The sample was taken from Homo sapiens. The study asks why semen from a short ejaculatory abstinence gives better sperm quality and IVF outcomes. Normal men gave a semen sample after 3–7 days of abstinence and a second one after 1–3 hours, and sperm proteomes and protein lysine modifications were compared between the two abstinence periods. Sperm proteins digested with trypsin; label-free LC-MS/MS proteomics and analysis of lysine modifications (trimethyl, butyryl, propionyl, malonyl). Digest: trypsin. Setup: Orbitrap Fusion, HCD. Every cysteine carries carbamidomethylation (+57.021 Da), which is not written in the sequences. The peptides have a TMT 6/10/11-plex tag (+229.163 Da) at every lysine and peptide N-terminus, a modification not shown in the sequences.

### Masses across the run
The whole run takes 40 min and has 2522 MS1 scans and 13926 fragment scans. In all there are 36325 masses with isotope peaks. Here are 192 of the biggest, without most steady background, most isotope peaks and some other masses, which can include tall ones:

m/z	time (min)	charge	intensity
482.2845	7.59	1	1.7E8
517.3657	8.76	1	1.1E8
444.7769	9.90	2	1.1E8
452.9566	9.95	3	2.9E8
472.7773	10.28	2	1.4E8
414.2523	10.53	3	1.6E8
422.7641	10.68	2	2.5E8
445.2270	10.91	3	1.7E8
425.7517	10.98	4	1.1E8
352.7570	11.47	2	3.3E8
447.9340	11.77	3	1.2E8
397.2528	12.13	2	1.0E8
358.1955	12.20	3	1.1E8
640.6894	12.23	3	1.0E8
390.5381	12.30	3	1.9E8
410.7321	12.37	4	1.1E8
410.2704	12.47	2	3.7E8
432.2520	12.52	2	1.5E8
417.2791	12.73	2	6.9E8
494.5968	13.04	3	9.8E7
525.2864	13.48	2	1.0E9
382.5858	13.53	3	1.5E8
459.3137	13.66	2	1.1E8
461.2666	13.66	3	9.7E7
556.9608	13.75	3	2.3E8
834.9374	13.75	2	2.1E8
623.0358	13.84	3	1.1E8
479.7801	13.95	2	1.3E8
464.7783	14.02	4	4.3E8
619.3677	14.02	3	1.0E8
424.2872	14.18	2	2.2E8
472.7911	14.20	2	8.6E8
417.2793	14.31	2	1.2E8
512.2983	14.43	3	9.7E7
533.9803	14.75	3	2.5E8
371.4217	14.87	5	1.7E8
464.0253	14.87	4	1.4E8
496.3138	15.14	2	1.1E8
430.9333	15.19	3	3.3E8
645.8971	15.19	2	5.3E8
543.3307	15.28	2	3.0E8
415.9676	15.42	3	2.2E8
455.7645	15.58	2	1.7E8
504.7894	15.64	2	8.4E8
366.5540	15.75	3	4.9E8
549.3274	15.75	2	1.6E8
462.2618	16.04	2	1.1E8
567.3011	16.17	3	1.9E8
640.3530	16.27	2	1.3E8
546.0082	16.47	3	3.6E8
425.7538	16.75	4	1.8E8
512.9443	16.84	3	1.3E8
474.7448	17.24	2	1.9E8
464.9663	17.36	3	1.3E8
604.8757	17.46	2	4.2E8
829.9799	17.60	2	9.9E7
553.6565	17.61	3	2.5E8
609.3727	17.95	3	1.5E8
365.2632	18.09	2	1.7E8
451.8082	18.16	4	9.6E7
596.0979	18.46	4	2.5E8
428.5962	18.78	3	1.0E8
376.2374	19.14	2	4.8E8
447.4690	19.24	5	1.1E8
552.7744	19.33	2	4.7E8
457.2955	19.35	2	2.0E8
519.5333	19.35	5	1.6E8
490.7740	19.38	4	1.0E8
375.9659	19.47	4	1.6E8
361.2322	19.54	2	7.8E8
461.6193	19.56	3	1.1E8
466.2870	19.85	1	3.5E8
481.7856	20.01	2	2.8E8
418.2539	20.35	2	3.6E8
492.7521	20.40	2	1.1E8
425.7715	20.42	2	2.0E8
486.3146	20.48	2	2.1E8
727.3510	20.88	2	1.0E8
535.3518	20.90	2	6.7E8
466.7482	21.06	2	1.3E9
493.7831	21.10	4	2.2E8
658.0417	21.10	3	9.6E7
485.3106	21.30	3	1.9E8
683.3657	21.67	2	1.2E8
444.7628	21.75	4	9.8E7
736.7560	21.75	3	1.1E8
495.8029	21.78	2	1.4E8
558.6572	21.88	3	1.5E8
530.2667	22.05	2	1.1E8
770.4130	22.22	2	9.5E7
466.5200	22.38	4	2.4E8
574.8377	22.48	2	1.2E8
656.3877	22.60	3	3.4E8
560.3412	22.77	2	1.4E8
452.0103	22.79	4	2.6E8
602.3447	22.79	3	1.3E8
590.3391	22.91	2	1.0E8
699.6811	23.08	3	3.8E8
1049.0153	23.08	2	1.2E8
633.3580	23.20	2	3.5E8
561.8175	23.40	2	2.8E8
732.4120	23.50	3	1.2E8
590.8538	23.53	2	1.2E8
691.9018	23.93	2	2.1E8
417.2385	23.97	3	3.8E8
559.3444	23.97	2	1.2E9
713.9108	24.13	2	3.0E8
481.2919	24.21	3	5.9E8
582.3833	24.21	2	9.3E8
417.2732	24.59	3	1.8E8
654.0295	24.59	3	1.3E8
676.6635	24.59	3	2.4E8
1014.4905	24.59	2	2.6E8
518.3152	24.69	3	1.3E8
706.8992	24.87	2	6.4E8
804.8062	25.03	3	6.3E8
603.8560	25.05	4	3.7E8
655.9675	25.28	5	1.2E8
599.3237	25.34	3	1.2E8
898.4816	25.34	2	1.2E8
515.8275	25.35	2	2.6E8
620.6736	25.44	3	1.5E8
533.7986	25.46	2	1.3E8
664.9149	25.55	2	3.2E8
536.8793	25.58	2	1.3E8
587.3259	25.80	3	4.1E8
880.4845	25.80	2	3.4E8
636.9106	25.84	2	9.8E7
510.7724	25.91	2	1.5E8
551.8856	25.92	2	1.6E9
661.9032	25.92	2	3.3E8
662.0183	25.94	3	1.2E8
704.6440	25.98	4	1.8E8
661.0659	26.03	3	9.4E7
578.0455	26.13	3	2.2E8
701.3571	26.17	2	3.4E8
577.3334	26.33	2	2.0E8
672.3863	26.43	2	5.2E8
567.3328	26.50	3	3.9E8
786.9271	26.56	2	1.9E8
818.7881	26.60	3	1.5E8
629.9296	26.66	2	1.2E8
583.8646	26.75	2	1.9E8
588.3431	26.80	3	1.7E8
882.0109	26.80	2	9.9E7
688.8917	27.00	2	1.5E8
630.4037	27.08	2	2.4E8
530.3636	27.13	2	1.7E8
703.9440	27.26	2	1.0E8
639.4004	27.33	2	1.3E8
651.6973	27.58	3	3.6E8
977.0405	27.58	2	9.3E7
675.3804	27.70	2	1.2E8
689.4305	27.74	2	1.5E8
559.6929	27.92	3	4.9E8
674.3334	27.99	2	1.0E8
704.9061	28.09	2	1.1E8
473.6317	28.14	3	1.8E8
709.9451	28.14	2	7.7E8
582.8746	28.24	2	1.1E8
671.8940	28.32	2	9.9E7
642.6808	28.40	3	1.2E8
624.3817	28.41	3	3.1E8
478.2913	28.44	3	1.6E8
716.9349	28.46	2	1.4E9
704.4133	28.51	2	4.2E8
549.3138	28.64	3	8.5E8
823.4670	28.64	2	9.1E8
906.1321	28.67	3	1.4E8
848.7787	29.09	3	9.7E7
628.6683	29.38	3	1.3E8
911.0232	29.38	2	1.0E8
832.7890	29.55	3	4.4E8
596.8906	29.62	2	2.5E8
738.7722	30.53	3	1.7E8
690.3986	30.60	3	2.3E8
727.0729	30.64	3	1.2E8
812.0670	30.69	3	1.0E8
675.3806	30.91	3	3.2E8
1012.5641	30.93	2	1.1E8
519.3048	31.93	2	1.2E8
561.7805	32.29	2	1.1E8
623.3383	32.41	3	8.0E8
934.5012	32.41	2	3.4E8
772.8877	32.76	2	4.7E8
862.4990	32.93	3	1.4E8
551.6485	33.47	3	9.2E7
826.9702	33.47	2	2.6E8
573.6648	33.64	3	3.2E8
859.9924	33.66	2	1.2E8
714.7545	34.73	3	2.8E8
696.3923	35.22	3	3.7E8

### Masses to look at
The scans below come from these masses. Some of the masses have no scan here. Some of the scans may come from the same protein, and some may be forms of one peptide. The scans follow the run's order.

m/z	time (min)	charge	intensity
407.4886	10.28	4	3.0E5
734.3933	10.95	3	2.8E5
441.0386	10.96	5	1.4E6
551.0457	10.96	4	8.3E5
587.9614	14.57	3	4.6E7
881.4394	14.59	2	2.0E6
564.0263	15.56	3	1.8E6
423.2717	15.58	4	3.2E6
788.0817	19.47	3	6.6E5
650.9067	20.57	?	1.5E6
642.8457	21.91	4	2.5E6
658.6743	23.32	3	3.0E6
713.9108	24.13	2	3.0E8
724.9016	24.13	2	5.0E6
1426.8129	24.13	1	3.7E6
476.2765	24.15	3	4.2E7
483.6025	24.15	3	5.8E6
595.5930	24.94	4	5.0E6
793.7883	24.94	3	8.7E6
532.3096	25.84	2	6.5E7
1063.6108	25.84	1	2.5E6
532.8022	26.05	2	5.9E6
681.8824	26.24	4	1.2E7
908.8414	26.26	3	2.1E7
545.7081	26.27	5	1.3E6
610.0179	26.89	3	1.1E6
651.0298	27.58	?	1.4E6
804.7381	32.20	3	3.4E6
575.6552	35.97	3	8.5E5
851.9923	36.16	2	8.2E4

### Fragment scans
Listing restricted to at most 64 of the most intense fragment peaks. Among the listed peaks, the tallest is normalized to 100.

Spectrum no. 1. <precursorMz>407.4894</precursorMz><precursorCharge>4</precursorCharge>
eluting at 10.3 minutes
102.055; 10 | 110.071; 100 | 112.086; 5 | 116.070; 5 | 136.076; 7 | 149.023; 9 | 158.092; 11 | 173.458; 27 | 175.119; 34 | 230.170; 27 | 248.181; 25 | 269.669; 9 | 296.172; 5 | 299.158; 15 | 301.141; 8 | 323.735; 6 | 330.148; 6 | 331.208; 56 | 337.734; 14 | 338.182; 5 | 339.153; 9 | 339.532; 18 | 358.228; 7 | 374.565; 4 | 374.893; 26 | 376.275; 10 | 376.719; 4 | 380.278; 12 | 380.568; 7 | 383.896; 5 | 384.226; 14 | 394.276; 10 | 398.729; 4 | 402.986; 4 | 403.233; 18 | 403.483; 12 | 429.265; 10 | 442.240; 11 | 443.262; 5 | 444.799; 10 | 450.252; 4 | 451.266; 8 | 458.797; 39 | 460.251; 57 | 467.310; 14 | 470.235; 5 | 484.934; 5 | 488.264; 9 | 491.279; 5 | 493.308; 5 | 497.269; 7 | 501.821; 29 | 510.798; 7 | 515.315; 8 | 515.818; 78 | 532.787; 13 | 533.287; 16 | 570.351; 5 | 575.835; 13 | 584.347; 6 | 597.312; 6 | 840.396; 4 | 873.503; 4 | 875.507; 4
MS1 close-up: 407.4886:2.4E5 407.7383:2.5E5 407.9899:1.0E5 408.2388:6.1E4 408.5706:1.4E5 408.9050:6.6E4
Best candidate: SKIENHEGVR, almost certain
Source protein: Pyruvate kinase PKM (PKM, P14618)
Peak assignments: immonium E = 102.055; immonium H = 110.071; immonium R-NH3 = 112.086; y1-NH3 = 158.092; y1 = 175.119; intact tag = 230.170; y5^2 = 299.158; y3 = 331.208; b2^2 = 337.734; b3^2 = 394.276; p-H2O^4 = 402.986; p-NH3^4 = 403.233; p-NH3^4+i = 403.483; y4-H2O = 442.240; b4^2 = 458.797; y4 = 460.251; b5^2 = 515.818; b6-NH3^2 = 575.835; b6^2 = 584.347; y5 = 597.312; y7 = 840.396

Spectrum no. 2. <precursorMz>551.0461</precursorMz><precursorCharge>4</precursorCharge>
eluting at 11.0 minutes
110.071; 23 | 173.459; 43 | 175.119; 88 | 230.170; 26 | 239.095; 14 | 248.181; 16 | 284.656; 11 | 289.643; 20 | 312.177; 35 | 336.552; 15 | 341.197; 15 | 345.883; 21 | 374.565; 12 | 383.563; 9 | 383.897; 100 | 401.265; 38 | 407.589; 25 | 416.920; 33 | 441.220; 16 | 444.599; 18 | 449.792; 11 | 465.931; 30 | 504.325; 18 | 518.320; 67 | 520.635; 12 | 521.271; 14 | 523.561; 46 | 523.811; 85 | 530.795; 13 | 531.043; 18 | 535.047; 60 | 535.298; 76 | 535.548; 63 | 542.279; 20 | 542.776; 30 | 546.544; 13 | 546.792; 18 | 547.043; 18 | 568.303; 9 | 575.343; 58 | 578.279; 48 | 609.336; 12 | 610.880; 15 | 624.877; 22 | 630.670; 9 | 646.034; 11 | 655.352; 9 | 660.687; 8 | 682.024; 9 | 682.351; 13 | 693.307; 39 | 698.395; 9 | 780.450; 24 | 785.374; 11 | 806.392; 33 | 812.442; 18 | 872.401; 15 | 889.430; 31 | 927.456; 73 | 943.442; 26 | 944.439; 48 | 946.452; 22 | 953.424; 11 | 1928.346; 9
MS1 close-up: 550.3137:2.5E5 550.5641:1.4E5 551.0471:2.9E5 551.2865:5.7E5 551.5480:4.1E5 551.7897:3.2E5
Best candidate: DVKPHNVM(ox)IDHEHR, almost certain
Source protein: Casein kinase II subunit alpha (CSNK2A1, P68400) (or a close relative)
Peak assignments: immonium H = 110.071; y1 = 175.119; intact tag = 230.170; y4^2 = 289.643; y2 = 312.177; b5^3 = 345.883; b6^3 = 383.897; b3^2 = 401.265; b7^3 = 416.920; y3 = 441.220; b4^2 = 449.792; b8^3 = 465.931; b5^2 = 518.320; p-CH4SO^4 = 535.047; p-CH4SO^4+i = 535.298; p-CH4SO^4+2i = 535.548; p-H2O^4 = 546.544; p-NH3^4 = 546.792; p-NH3^4+i = 547.043; b6^2 = 575.343; y4 = 578.279; b7^2 = 624.877; b12^3 = 630.670; y5 = 693.307; b8^2 = 698.395; y6 = 806.392; b10^2 = 812.442; y7-CH4SO = 889.430; y7 = 953.424

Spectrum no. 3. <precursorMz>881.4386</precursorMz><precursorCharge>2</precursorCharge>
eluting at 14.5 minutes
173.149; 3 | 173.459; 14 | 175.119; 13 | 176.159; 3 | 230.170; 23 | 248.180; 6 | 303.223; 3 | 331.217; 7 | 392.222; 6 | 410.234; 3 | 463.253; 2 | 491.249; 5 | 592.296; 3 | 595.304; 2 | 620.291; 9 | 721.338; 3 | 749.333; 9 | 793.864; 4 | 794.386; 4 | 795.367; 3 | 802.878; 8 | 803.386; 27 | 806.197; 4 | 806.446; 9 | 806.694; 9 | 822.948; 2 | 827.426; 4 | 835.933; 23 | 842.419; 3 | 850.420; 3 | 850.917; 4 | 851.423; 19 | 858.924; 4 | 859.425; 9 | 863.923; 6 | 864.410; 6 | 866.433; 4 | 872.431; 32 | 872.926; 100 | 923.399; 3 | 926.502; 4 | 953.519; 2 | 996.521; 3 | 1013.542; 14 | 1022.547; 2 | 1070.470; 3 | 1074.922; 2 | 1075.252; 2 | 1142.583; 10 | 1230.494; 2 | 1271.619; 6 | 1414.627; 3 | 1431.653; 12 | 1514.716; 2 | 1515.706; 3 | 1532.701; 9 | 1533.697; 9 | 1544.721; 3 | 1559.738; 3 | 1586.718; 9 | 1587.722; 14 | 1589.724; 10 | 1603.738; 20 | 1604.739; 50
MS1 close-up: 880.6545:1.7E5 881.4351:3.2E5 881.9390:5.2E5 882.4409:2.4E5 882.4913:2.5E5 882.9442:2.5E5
Best candidate: TCEESSFCKR, almost certain
Source protein: Neutral alpha-glucosidase AB (GANAB, Q14697)
Peak assignments: y1 = 175.119; intact tag = 230.170; a1 = 303.223; b1 = 331.217; a2 = 463.253; b2 = 491.249; a3 = 592.296; b3 = 620.291; a4 = 721.338; b4 = 749.333; b9^2 = 794.386; p-H2O^2 = 872.431; p-NH3^2 = 872.926; b6 = 923.399; y5 = 926.502; y6-NH3 = 996.521; y6 = 1013.542; b7 = 1070.470; y7 = 1142.583; b8 = 1230.494; y8 = 1271.619; y9-NH3 = 1414.627; y9 = 1431.653

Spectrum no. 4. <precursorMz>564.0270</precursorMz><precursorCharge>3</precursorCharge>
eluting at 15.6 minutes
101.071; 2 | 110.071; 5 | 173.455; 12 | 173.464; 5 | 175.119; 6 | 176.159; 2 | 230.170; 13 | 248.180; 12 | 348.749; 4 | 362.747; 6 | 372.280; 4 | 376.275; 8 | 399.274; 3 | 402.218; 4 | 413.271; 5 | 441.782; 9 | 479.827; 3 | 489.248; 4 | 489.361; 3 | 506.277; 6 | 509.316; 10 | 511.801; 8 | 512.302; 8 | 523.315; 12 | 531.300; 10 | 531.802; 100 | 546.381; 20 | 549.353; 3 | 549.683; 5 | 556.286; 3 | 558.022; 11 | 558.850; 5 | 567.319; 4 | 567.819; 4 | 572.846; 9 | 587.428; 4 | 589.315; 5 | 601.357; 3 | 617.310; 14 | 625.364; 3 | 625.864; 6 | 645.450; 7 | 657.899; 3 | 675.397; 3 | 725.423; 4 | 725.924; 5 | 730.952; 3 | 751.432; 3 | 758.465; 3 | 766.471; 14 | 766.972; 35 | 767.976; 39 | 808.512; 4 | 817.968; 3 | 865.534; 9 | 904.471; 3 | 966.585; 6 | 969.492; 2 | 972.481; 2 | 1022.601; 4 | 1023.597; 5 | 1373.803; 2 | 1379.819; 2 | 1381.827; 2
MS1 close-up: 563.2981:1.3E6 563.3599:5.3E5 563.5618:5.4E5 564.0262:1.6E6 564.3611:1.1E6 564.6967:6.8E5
Best candidate: KHTGYVGLK, almost certain
Source protein: Ubiquitin carboxyl-terminal hydrolase 7 (USP7, Q93009)
Peak assignments: immonium H = 110.071; intact tag = 230.170; b2^2 = 362.747; y1 = 376.275; b3^2 = 413.271; b4^2 = 441.782; y2 = 489.361; b5^2 = 523.315; y3 = 546.381; p-H2O^3 = 558.022; b6^2 = 572.846; b1 = 587.428; b7^2 = 601.357; y4 = 645.450; b8^2 = 657.899; y5 = 808.512; y6 = 865.534; y7 = 966.585

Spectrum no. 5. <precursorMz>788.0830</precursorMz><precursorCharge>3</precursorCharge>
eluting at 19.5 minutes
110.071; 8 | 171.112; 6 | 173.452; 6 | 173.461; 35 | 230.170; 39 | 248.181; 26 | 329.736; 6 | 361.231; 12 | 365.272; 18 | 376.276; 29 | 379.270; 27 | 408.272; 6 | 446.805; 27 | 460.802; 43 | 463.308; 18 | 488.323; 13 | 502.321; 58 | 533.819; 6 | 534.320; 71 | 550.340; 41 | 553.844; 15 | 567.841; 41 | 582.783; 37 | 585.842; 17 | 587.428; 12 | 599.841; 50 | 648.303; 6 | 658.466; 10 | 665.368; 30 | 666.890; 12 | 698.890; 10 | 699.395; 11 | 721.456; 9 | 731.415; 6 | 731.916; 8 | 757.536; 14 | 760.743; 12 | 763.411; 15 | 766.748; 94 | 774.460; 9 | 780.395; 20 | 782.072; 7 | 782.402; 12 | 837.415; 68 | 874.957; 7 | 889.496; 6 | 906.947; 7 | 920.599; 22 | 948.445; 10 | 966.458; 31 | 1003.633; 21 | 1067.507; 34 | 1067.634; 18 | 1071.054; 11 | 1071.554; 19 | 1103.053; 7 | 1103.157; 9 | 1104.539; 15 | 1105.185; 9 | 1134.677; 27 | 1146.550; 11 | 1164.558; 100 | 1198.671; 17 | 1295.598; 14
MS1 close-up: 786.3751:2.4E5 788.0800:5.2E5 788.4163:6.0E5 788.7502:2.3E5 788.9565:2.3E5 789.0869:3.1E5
Best candidate: KAVYM(ox)MPTEGDDSSK, almost certain
Source protein: Ubiquitin carboxyl-terminal hydrolase 7 (USP7, Q93009)
Peak assignments: AV internal = 171.112; intact tag = 230.170; b2^2 = 329.736; y1 = 376.276; b3^2 = 379.270; b4^2 = 460.802; y2 = 463.308; b5^2 = 534.320; y3 = 550.340; y9^2 = 582.783; b1 = 587.428; b6^2 = 599.841; y10^2 = 648.303; b2 = 658.466; y4 = 665.368; b8^2 = 698.890; b8^2+i = 699.395; b3 = 757.536; b9^2 = 763.411; p-CH4SO^3 = 766.748; y5 = 780.395; p-H2O^3 = 782.072; p-NH3^3 = 782.402; y6 = 837.415; b12^2 = 906.947; b4 = 920.599; y7-H2O = 948.445; y7 = 966.458; b5-CH4SO = 1003.633; y8 = 1067.507; b5 = 1067.634; b6-CH4SO = 1134.677; y9-H2O = 1146.550; y9 = 1164.558; b6 = 1198.671; y10 = 1295.598

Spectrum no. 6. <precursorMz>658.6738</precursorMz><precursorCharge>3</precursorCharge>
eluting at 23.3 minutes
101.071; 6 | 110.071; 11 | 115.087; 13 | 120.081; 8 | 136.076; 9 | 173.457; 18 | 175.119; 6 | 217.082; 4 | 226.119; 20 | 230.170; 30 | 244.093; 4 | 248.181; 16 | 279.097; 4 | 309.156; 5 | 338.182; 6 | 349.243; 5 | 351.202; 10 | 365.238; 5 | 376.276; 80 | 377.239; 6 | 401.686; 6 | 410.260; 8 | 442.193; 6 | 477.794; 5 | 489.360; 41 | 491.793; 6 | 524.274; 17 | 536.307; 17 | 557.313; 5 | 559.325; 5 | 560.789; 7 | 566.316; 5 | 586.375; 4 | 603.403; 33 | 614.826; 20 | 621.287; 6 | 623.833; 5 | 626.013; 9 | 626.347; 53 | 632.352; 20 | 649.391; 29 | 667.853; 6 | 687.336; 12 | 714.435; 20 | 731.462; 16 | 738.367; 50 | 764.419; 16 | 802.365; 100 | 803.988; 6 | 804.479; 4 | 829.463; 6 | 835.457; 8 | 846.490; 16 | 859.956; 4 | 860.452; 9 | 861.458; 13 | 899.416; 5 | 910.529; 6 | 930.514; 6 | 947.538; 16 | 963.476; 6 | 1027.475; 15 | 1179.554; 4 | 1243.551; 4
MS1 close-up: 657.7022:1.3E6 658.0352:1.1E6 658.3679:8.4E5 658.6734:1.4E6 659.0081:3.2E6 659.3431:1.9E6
Best candidate: FM(ox)YDPQTDQNIK, almost certain
Source protein: Ubiquitin carboxyl-terminal hydrolase 7 (USP7, Q93009)
Peak assignments: immonium Q = 101.071; immonium F = 120.081; immonium Y = 136.076; TD internal = 217.082; PQ internal = 226.119; intact tag = 230.170; DQ internal = 244.093; YD internal = 279.097; a1 = 349.243; y1 = 376.276; b1 = 377.239; DPQT internal = 442.193; y2 = 489.360; b2 = 524.274; y3-NH3 = 586.375; y3 = 603.403; b3 = 687.336; y4-NH3 = 714.435; y4 = 731.462; b4-CH4SO = 738.367; b4 = 802.365; y5-NH3 = 829.463; y5 = 846.490; b5 = 899.416; y6-NH3 = 930.514; y6 = 947.538; b6-CH4SO = 963.476; b6 = 1027.475; b8-CH4SO = 1179.554; b8 = 1243.551

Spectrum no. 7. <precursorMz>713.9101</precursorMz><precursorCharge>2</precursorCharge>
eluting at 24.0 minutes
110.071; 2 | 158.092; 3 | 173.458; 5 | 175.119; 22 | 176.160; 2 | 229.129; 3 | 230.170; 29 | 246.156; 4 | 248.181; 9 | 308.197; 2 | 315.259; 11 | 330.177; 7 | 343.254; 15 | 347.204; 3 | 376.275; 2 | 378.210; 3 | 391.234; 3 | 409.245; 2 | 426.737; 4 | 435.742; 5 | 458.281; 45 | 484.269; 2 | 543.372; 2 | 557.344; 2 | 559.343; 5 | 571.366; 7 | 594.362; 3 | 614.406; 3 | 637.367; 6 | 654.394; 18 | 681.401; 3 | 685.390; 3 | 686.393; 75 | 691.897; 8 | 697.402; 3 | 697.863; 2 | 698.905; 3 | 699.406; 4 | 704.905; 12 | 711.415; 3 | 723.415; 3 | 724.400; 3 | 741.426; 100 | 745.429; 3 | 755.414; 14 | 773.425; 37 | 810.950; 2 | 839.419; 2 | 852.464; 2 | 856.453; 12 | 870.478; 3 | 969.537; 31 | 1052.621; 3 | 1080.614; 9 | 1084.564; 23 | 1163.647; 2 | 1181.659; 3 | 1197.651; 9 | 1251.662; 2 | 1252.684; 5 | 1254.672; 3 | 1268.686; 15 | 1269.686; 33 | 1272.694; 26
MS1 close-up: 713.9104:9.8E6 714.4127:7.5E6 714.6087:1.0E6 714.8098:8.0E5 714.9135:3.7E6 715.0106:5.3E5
Best candidate: LDIDSPPITAR, almost certain
Source protein: Pyruvate kinase PKM (PKM, P14618)
Peak assignments: y1-NH3 = 158.092; y1 = 175.119; y2-NH3 = 229.129; intact tag = 230.170; y2 = 246.156; PPI internal = 308.197; a1 = 315.259; y3-NH3 = 330.177; b1 = 343.254; y3 = 347.204; PPIT internal = 409.245; b2 = 458.281; a3 = 543.372; y5 = 557.344; b3 = 571.366; y6-NH3 = 637.367; y6 = 654.394; b4 = 686.393; p-H2O^2 = 704.905; y7-H2O = 723.415; y7-NH3 = 724.400; y7 = 741.426; a5 = 745.429; b5-H2O = 755.414; b5 = 773.425; y8-NH3 = 839.419; b6-H2O = 852.464; y8 = 856.453; b6 = 870.478; y9 = 969.537; a8 = 1052.621; b8 = 1080.614; y10 = 1084.564; b9-H2O = 1163.647; b9 = 1181.659

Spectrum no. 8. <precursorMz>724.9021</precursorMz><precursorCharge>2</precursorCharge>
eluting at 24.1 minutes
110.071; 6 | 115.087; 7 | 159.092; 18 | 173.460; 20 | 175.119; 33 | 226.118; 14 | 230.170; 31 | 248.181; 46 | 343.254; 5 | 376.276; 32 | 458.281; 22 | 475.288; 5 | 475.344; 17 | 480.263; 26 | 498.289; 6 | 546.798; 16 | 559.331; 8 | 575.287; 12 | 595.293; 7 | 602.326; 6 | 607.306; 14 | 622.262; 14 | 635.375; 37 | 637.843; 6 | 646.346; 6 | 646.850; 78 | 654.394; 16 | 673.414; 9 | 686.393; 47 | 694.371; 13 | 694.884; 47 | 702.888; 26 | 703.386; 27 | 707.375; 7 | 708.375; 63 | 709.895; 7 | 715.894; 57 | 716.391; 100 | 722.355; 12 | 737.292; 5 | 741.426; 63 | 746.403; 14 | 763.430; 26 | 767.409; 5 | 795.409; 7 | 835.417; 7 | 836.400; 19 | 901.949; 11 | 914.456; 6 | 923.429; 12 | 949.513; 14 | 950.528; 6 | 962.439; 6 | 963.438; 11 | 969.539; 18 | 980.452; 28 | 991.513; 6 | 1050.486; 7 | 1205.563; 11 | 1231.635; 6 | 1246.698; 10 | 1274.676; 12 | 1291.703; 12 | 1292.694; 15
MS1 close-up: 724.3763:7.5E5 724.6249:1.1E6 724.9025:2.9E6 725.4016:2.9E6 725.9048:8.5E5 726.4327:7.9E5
Relative to scan 7, this peptide measures about 21.98 Da heavier. The peaks in common include that scan's b1, b2, y1, y6 and y7. Shifted by that mass: scan 7's b4 to 708.375, b5 to 795.409, y9 to 991.513.
Best candidate: LDIDSPPITAR with a sodium ion in place of a proton (+21.982 Da); the site is not settled, highly likely
Source protein: Pyruvate kinase PKM (PKM, P14618)
Peak assignments: y1 = 175.119; intact tag = 230.170; b1 = 343.254; b2 = 458.281; y6 = 654.394; b4 = 708.375; p-H2O^2 = 715.894; p-NH3^2 = 716.391; y7 = 741.426; a5 = 767.409; b5 = 795.409; y9 = 991.513; b10 = 1274.676

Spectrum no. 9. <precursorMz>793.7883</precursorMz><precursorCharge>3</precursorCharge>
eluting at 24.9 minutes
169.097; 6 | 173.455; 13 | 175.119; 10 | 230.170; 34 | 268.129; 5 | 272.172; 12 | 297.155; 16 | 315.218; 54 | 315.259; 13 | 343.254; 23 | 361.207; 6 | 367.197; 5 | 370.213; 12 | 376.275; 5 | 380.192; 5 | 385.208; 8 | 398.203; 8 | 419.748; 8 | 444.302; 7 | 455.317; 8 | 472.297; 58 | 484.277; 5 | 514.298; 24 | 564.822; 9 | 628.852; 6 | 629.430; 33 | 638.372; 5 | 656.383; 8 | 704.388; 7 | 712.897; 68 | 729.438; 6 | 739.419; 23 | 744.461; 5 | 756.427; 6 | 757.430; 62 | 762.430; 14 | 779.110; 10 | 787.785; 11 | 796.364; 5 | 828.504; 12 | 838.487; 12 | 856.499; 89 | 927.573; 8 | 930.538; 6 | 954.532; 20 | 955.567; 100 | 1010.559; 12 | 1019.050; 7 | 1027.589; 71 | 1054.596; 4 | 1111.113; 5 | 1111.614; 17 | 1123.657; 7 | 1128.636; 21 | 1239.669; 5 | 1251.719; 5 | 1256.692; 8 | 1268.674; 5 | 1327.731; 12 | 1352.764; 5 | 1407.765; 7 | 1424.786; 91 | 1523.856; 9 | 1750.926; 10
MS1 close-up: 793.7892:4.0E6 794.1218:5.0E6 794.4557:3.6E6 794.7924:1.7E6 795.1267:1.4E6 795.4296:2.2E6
Best candidate: IEPSTVVPAQTPWDKPR, almost certain
Source protein: Presequence protease, mitochondrial (PITRM1, Q5JRX3)
Peak assignments: PA internal = 169.097; y1 = 175.119; intact tag = 230.170; y2 = 272.172; PAQ internal = 297.155; y3^2 = 315.218; a1 = 315.259; b1 = 343.254; PSTV internal = 385.208; PAQT internal = 398.203; a2 = 444.302; KP internal = 455.317; b2 = 472.297; PSTVV internal = 484.277; y6^2 = 514.298; y7^2 = 564.822; y8^2 = 628.852; y3 = 629.430; b4-H2O = 638.372; b4 = 656.383; y10-NH3^2 = 704.388; y10^2 = 712.897; a5 = 729.438; b5-H2O = 739.419; y4 = 744.461; PWDK internal = 756.427; b5 = 757.430; y11^2 = 762.430; p-H2O^3 = 787.785; a6 = 828.504; b6-H2O = 838.487; b6 = 856.499; a7 = 927.573; y5 = 930.538; y15^2 = 954.532; b7 = 955.567; y6-NH3 = 1010.559; y16^2 = 1019.050; y6 = 1027.589; b15^2 = 1054.596; y7-NH3 = 1111.614; b9 = 1123.657; y7 = 1128.636; y8-NH3 = 1239.669; b10 = 1251.719; y8 = 1256.692; y9 = 1327.731; b11 = 1352.764; y10-NH3 = 1407.765; y10 = 1424.786; y11 = 1523.856; b14 = 1750.926

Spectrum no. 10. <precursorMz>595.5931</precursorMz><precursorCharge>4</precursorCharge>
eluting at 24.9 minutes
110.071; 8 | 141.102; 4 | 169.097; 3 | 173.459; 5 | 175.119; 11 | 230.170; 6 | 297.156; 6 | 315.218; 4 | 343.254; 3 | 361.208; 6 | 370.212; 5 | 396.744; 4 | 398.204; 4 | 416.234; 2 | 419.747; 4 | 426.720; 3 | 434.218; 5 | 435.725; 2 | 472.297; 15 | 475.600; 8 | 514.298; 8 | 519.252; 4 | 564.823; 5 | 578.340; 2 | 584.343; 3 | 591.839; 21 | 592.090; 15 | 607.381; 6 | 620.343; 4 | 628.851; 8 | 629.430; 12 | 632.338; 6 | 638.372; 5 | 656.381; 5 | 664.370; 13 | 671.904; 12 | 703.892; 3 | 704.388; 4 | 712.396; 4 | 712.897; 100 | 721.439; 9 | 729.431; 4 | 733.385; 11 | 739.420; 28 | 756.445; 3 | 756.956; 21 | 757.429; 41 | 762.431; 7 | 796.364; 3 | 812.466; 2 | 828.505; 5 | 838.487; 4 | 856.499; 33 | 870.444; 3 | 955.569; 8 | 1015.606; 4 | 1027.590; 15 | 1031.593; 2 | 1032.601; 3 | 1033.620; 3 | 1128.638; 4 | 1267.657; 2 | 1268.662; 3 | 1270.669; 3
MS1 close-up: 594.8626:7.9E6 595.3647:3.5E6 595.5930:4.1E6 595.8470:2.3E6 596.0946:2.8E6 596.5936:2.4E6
Same neutral mass as scan 9, in a different charge state and at about the same time. Recurring here: scan 9's y3^2, y6, y6^2, y7, y7^2, y8^2, y10^2 and y11^2.
Best candidate: IEPSTVVPAQTPWDKPR, almost certain
Source protein: Presequence protease, mitochondrial (PITRM1, Q5JRX3)
Peak assignments: PA-CO internal = 141.102; PA internal = 169.097; y1 = 175.119; intact tag = 230.170; PAQ internal = 297.156; y3^2 = 315.218; b1 = 343.254; PAQT internal = 398.204; b2 = 472.297; y10^3 = 475.600; y6^2 = 514.298; y7^2 = 564.823; y8-NH3^2 = 620.343; y8^2 = 628.851; y3 = 629.430; b4-H2O = 638.372; b4 = 656.381; y9^2 = 664.370; y10-H2O^2 = 703.892; y10-NH3^2 = 704.388; y10^2 = 712.897; a5 = 729.431; b5-H2O = 739.420; b5 = 757.429; y11^2 = 762.431; a6 = 828.505; b6-H2O = 838.487; b6 = 856.499; b7 = 955.569; y6 = 1027.590; y7 = 1128.638

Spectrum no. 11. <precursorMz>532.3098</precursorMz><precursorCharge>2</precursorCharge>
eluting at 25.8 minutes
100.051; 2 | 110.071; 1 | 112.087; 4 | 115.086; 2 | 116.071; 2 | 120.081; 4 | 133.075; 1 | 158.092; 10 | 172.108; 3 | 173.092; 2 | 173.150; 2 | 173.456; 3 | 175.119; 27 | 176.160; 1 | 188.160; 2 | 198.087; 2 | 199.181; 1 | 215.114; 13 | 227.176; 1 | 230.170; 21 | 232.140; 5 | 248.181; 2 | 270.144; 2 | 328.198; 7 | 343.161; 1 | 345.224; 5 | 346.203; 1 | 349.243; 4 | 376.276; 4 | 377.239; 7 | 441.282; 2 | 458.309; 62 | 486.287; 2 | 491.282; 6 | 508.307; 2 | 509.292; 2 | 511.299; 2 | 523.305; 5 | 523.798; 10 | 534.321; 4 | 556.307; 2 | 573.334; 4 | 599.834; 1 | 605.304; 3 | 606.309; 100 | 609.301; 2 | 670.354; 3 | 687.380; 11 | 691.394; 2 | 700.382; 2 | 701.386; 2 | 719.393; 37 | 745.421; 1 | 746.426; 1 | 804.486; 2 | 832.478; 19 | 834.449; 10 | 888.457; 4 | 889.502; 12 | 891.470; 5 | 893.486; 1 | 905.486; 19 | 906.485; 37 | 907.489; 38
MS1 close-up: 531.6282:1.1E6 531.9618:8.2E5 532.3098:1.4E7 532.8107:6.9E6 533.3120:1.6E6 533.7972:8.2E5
Best candidate: FNDILGR, almost certain
Source protein: Casein kinase II subunit alpha (CSNK2A1, P68400) (or a close relative)
Peak assignments: immonium R-NH3 = 112.087; immonium F = 120.081; y1-NH3 = 158.092; y1 = 175.119; IL-CO internal = 199.181; y2-NH3 = 215.114; IL internal = 227.176; intact tag = 230.170; y2 = 232.140; y3-NH3 = 328.198; NDI internal = 343.161; y3 = 345.224; a1 = 349.243; b1 = 377.239; y4-NH3 = 441.282; y4 = 458.309; b2 = 491.282; p-H2O^2 = 523.305; p-NH3^2 = 523.798; y5-NH3 = 556.307; y5 = 573.334; b3 = 606.309; y6-NH3 = 670.354; y6 = 687.380; a4 = 691.394; b4-H2O = 701.386; b4 = 719.393; a5 = 804.486; b5 = 832.478; b6 = 889.502

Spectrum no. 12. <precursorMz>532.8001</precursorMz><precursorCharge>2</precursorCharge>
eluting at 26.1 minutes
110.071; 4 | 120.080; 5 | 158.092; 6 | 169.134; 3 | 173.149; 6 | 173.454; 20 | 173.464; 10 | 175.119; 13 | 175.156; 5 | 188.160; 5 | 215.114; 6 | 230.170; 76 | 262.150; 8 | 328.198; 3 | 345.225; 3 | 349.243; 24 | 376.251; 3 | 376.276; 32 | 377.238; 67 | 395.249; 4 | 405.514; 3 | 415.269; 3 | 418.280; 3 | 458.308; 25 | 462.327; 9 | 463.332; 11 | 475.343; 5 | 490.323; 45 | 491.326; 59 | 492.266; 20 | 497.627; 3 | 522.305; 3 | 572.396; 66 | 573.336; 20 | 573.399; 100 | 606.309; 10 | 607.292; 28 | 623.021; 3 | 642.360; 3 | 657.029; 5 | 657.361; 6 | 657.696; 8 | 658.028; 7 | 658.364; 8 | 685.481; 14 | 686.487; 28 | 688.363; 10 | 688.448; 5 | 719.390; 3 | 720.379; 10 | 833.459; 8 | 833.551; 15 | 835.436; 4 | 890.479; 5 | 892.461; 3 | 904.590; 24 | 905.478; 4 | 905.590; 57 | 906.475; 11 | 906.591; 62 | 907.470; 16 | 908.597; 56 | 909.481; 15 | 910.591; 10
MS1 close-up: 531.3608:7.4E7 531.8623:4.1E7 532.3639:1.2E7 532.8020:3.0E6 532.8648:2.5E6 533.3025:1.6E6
Compared with scan 11, this peptide measures about 0.98 Da heavier. Recurring here: scan 11's b1, y1, y3, y4 and y5. Moved by the same mass: that scan's b2 to 492.266, b3 to 607.292, b4 to 720.379, b5 to 833.459, b6 to 890.479.
Best candidate: FN(deam)DILGR, almost certain
Source protein: Casein kinase II subunit alpha (CSNK2A1, P68400) (or a close relative)
Peak assignments: immonium F = 120.080; y1-NH3 = 158.092; y1 = 175.119; y2-NH3 = 215.114; intact tag = 230.170; y3-NH3 = 328.198; y3 = 345.225; a1 = 349.243; b1 = 377.238; y4 = 458.308; b2 = 492.266; y5 = 573.336; b3 = 607.292; y6 = 688.363; b4 = 720.379; b5 = 833.459; b6 = 890.479

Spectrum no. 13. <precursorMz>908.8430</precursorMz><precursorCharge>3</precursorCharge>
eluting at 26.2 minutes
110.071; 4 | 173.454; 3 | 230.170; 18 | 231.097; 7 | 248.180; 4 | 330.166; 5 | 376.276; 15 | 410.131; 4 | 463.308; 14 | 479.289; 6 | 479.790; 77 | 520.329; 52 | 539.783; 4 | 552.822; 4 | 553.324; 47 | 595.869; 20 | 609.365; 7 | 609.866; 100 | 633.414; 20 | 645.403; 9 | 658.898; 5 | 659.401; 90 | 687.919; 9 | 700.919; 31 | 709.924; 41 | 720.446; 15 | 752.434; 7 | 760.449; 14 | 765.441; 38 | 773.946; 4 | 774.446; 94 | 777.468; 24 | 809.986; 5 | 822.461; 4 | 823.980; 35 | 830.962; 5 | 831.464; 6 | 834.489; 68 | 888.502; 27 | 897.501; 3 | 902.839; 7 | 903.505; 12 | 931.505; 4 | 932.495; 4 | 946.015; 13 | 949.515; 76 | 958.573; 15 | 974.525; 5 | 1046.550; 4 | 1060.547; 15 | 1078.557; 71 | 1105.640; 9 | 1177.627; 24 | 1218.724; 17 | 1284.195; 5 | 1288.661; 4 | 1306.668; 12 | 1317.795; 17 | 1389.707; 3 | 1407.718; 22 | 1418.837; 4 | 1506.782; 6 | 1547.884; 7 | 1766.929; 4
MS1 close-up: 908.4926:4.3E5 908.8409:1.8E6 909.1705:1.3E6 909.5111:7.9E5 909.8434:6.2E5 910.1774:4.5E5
Best candidate: QKGADFLVTEVEN(deam)GGSLGSK, almost certain
Source protein: Pyruvate kinase PKM (PKM, P14618)
Peak assignments: intact tag = 230.170; TE internal = 231.097; VTE internal = 330.166; y1 = 376.276; y2 = 463.308; b5^2 = 479.790; y3 = 520.329; y9^2 = 539.783; b6^2 = 553.324; b7^2 = 609.866; y4 = 633.414; b8^2 = 659.401; b9-H2O^2 = 700.919; b9^2 = 709.924; y5 = 720.446; b10-H2O^2 = 765.441; b10^2 = 774.446; y6 = 777.468; b11^2 = 823.980; y7 = 834.489; b12^2 = 888.502; p-H2O^3 = 902.839; y8-H2O = 931.505; y8-NH3 = 932.495; b13^2 = 946.015; y8 = 949.515; b5 = 958.573; b14^2 = 974.525; b16^2 = 1046.550; y9-H2O = 1060.547; y9 = 1078.557; b6 = 1105.640; y10 = 1177.627; b7 = 1218.724; y11-H2O = 1288.661; y11 = 1306.668; b8 = 1317.795; y12-H2O = 1389.707; y12 = 1407.718; b9 = 1418.837; y13 = 1506.782; b10 = 1547.884; y15 = 1766.929

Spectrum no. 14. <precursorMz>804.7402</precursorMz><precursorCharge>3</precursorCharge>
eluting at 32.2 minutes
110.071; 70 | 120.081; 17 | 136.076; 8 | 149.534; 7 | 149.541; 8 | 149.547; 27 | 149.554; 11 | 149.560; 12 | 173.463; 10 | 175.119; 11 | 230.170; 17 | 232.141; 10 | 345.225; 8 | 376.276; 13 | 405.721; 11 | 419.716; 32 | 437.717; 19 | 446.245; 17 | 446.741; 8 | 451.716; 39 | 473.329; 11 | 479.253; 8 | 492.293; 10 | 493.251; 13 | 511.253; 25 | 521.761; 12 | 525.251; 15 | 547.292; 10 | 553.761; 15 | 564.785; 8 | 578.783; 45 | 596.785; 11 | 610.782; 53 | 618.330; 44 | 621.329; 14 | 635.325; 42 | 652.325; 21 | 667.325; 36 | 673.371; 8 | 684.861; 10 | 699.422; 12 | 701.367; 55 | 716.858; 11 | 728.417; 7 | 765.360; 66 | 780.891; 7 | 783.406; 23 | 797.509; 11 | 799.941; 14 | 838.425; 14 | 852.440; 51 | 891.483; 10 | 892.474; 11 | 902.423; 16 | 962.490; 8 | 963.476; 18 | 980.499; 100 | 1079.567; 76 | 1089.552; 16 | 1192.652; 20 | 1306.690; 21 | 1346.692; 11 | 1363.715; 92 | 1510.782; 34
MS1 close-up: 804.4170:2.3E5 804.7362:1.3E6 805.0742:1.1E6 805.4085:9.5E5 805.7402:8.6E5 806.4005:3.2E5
Best candidate: TDTAM(ox)HFGNLVQSICFLGR, almost certain
Source protein: Inactive serine protease 54 (PRSS54, Q6PEW0)
Peak assignments: immonium H = 110.071; immonium F = 120.081; y1 = 175.119; intact tag = 230.170; y2 = 232.141; y3 = 345.225; b2 = 446.245; b6^2 = 451.716; y4 = 492.293; b7^2 = 525.251; b3 = 547.292; b8^2 = 553.761; b9^2 = 610.782; b4 = 618.330; y5 = 652.325; b10^2 = 667.325; b5-CH4SO = 701.367; b11^2 = 716.858; b5 = 765.360; b12^2 = 780.891; p-CH4SO^3 = 783.406; b6-CH4SO = 838.425; y7 = 852.440; b6 = 902.423; y8-H2O = 962.490; y8-NH3 = 963.476; y8 = 980.499; y9 = 1079.567; y10 = 1192.652; y11 = 1306.690; y12-NH3 = 1346.692; y12 = 1363.715; y13 = 1510.782

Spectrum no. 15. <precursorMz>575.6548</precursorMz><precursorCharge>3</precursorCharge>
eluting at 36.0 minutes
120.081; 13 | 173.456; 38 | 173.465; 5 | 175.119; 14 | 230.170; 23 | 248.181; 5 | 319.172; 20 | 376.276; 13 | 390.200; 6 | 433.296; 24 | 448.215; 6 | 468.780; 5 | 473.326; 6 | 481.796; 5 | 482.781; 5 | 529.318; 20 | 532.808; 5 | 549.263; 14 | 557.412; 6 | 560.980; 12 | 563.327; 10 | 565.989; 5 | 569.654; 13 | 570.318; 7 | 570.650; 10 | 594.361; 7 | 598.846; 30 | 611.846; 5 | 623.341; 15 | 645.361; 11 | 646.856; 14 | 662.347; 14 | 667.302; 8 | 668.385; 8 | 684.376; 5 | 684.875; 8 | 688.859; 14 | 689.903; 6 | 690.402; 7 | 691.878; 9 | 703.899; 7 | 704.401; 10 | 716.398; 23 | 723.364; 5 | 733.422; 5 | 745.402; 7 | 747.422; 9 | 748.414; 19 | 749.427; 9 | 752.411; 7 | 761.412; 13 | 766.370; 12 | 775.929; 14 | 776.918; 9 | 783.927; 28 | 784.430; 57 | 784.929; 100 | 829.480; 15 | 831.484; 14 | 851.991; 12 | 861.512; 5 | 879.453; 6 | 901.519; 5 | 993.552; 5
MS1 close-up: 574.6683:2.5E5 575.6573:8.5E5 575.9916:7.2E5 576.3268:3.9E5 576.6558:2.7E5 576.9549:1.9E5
Best candidate: none found

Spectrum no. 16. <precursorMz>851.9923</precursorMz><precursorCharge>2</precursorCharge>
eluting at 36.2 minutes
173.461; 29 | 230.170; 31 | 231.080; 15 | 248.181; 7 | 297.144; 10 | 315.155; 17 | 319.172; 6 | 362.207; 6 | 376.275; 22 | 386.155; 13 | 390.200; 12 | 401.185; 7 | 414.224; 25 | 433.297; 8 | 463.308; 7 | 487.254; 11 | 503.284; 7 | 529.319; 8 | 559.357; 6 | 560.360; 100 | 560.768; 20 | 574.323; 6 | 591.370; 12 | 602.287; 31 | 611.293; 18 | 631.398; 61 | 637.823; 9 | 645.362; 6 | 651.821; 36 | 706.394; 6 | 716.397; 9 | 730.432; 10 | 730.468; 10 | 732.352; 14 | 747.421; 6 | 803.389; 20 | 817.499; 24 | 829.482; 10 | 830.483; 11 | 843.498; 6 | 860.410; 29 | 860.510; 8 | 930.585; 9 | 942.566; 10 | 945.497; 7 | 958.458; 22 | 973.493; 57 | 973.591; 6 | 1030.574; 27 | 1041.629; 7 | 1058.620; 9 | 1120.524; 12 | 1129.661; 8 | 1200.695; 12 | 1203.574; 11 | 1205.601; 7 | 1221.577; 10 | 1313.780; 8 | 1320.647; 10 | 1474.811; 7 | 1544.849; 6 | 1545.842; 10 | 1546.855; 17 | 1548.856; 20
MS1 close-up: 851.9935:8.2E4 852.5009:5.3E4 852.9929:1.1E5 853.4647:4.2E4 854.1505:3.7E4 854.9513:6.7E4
Best candidate: CLAAALIVLTESGR, highly likely
Source protein: a variant or close relative of Pyruvate kinase PKM (PKM, P14618)
Peak assignments: intact tag = 230.170; y3 = 319.172; a1 = 362.207; b1 = 390.200; b2 = 503.284; b3 = 574.323; b4 = 645.362; b5 = 716.397; b6 = 829.482; b6+i = 830.483; b7 = 942.566; b8 = 1041.629; y10 = 1058.620; y11 = 1129.661; y12 = 1200.695; y13 = 1313.780

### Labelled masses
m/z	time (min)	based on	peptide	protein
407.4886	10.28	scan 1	SKIENHEGVR	PKM
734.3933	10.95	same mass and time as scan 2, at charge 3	DVKPHNVM(ox)IDHEHR	CSNK2A1 (or a close relative)
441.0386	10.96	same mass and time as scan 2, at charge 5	DVKPHNVM(ox)IDHEHR	CSNK2A1 (or a close relative)
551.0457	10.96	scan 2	DVKPHNVM(ox)IDHEHR	CSNK2A1 (or a close relative)
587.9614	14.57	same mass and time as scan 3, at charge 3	TCEESSFCKR	GANAB
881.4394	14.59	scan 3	TCEESSFCKR	GANAB
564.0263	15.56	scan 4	KHTGYVGLK	USP7
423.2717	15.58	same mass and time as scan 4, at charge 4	KHTGYVGLK	USP7
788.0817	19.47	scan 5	KAVYM(ox)MPTEGDDSSK	USP7
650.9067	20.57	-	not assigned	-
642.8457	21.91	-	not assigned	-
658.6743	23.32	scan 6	FM(ox)YDPQTDQNIK	USP7
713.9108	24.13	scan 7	LDIDSPPITAR	PKM
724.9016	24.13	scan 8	LDIDSPPITAR, carrying a sodium ion in place of a proton (+21.982 Da) at an undetermined site	PKM
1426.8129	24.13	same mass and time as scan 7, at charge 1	LDIDSPPITAR	PKM
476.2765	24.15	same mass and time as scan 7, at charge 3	LDIDSPPITAR	PKM
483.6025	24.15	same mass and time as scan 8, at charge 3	LDIDSPPITAR with a sodium ion in place of a proton (+21.982 Da); the site is not settled	PKM
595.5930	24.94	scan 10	IEPSTVVPAQTPWDKPR	PITRM1
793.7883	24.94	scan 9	IEPSTVVPAQTPWDKPR	PITRM1
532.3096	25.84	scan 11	FNDILGR	CSNK2A1 (or a close relative)
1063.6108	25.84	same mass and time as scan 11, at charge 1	FNDILGR	CSNK2A1 (or a close relative)
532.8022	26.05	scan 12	FN(deam)DILGR	CSNK2A1 (or a close relative)
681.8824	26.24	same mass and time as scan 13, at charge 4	QKGADFLVTEVEN(deam)GGSLGSK	PKM
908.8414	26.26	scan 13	QKGADFLVTEVEN(deam)GGSLGSK	PKM
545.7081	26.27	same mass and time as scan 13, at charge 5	QKGADFLVTEVEN(deam)GGSLGSK	PKM
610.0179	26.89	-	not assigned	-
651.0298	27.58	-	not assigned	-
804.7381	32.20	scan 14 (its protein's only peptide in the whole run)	TDTAM(ox)HFGNLVQSICFLGR	PRSS54 (rests on one peptide)
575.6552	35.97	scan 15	not assigned	-
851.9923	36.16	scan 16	CLAAALIVLTESGR	a variant or close relative of PKM

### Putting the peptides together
- Scans 1, 7, 8, 13 and 16: 4 peptides of Pyruvate kinase PKM (PKM, P14618) or of its close relatives.
- Scans 2, 11 and 12: 2 peptides of Casein kinase II subunit alpha (CSNK2A1, P68400). These scans cover residues 156-169 and 269-275 of its 391 residues. Each could also come from a close relative.
- Scans 4, 5 and 6: 3 peptides of Ubiquitin carboxyl-terminal hydrolase 7 (USP7, Q93009). These scans cover residues 209-217, 240-254 and 409-420 of its 1102 residues.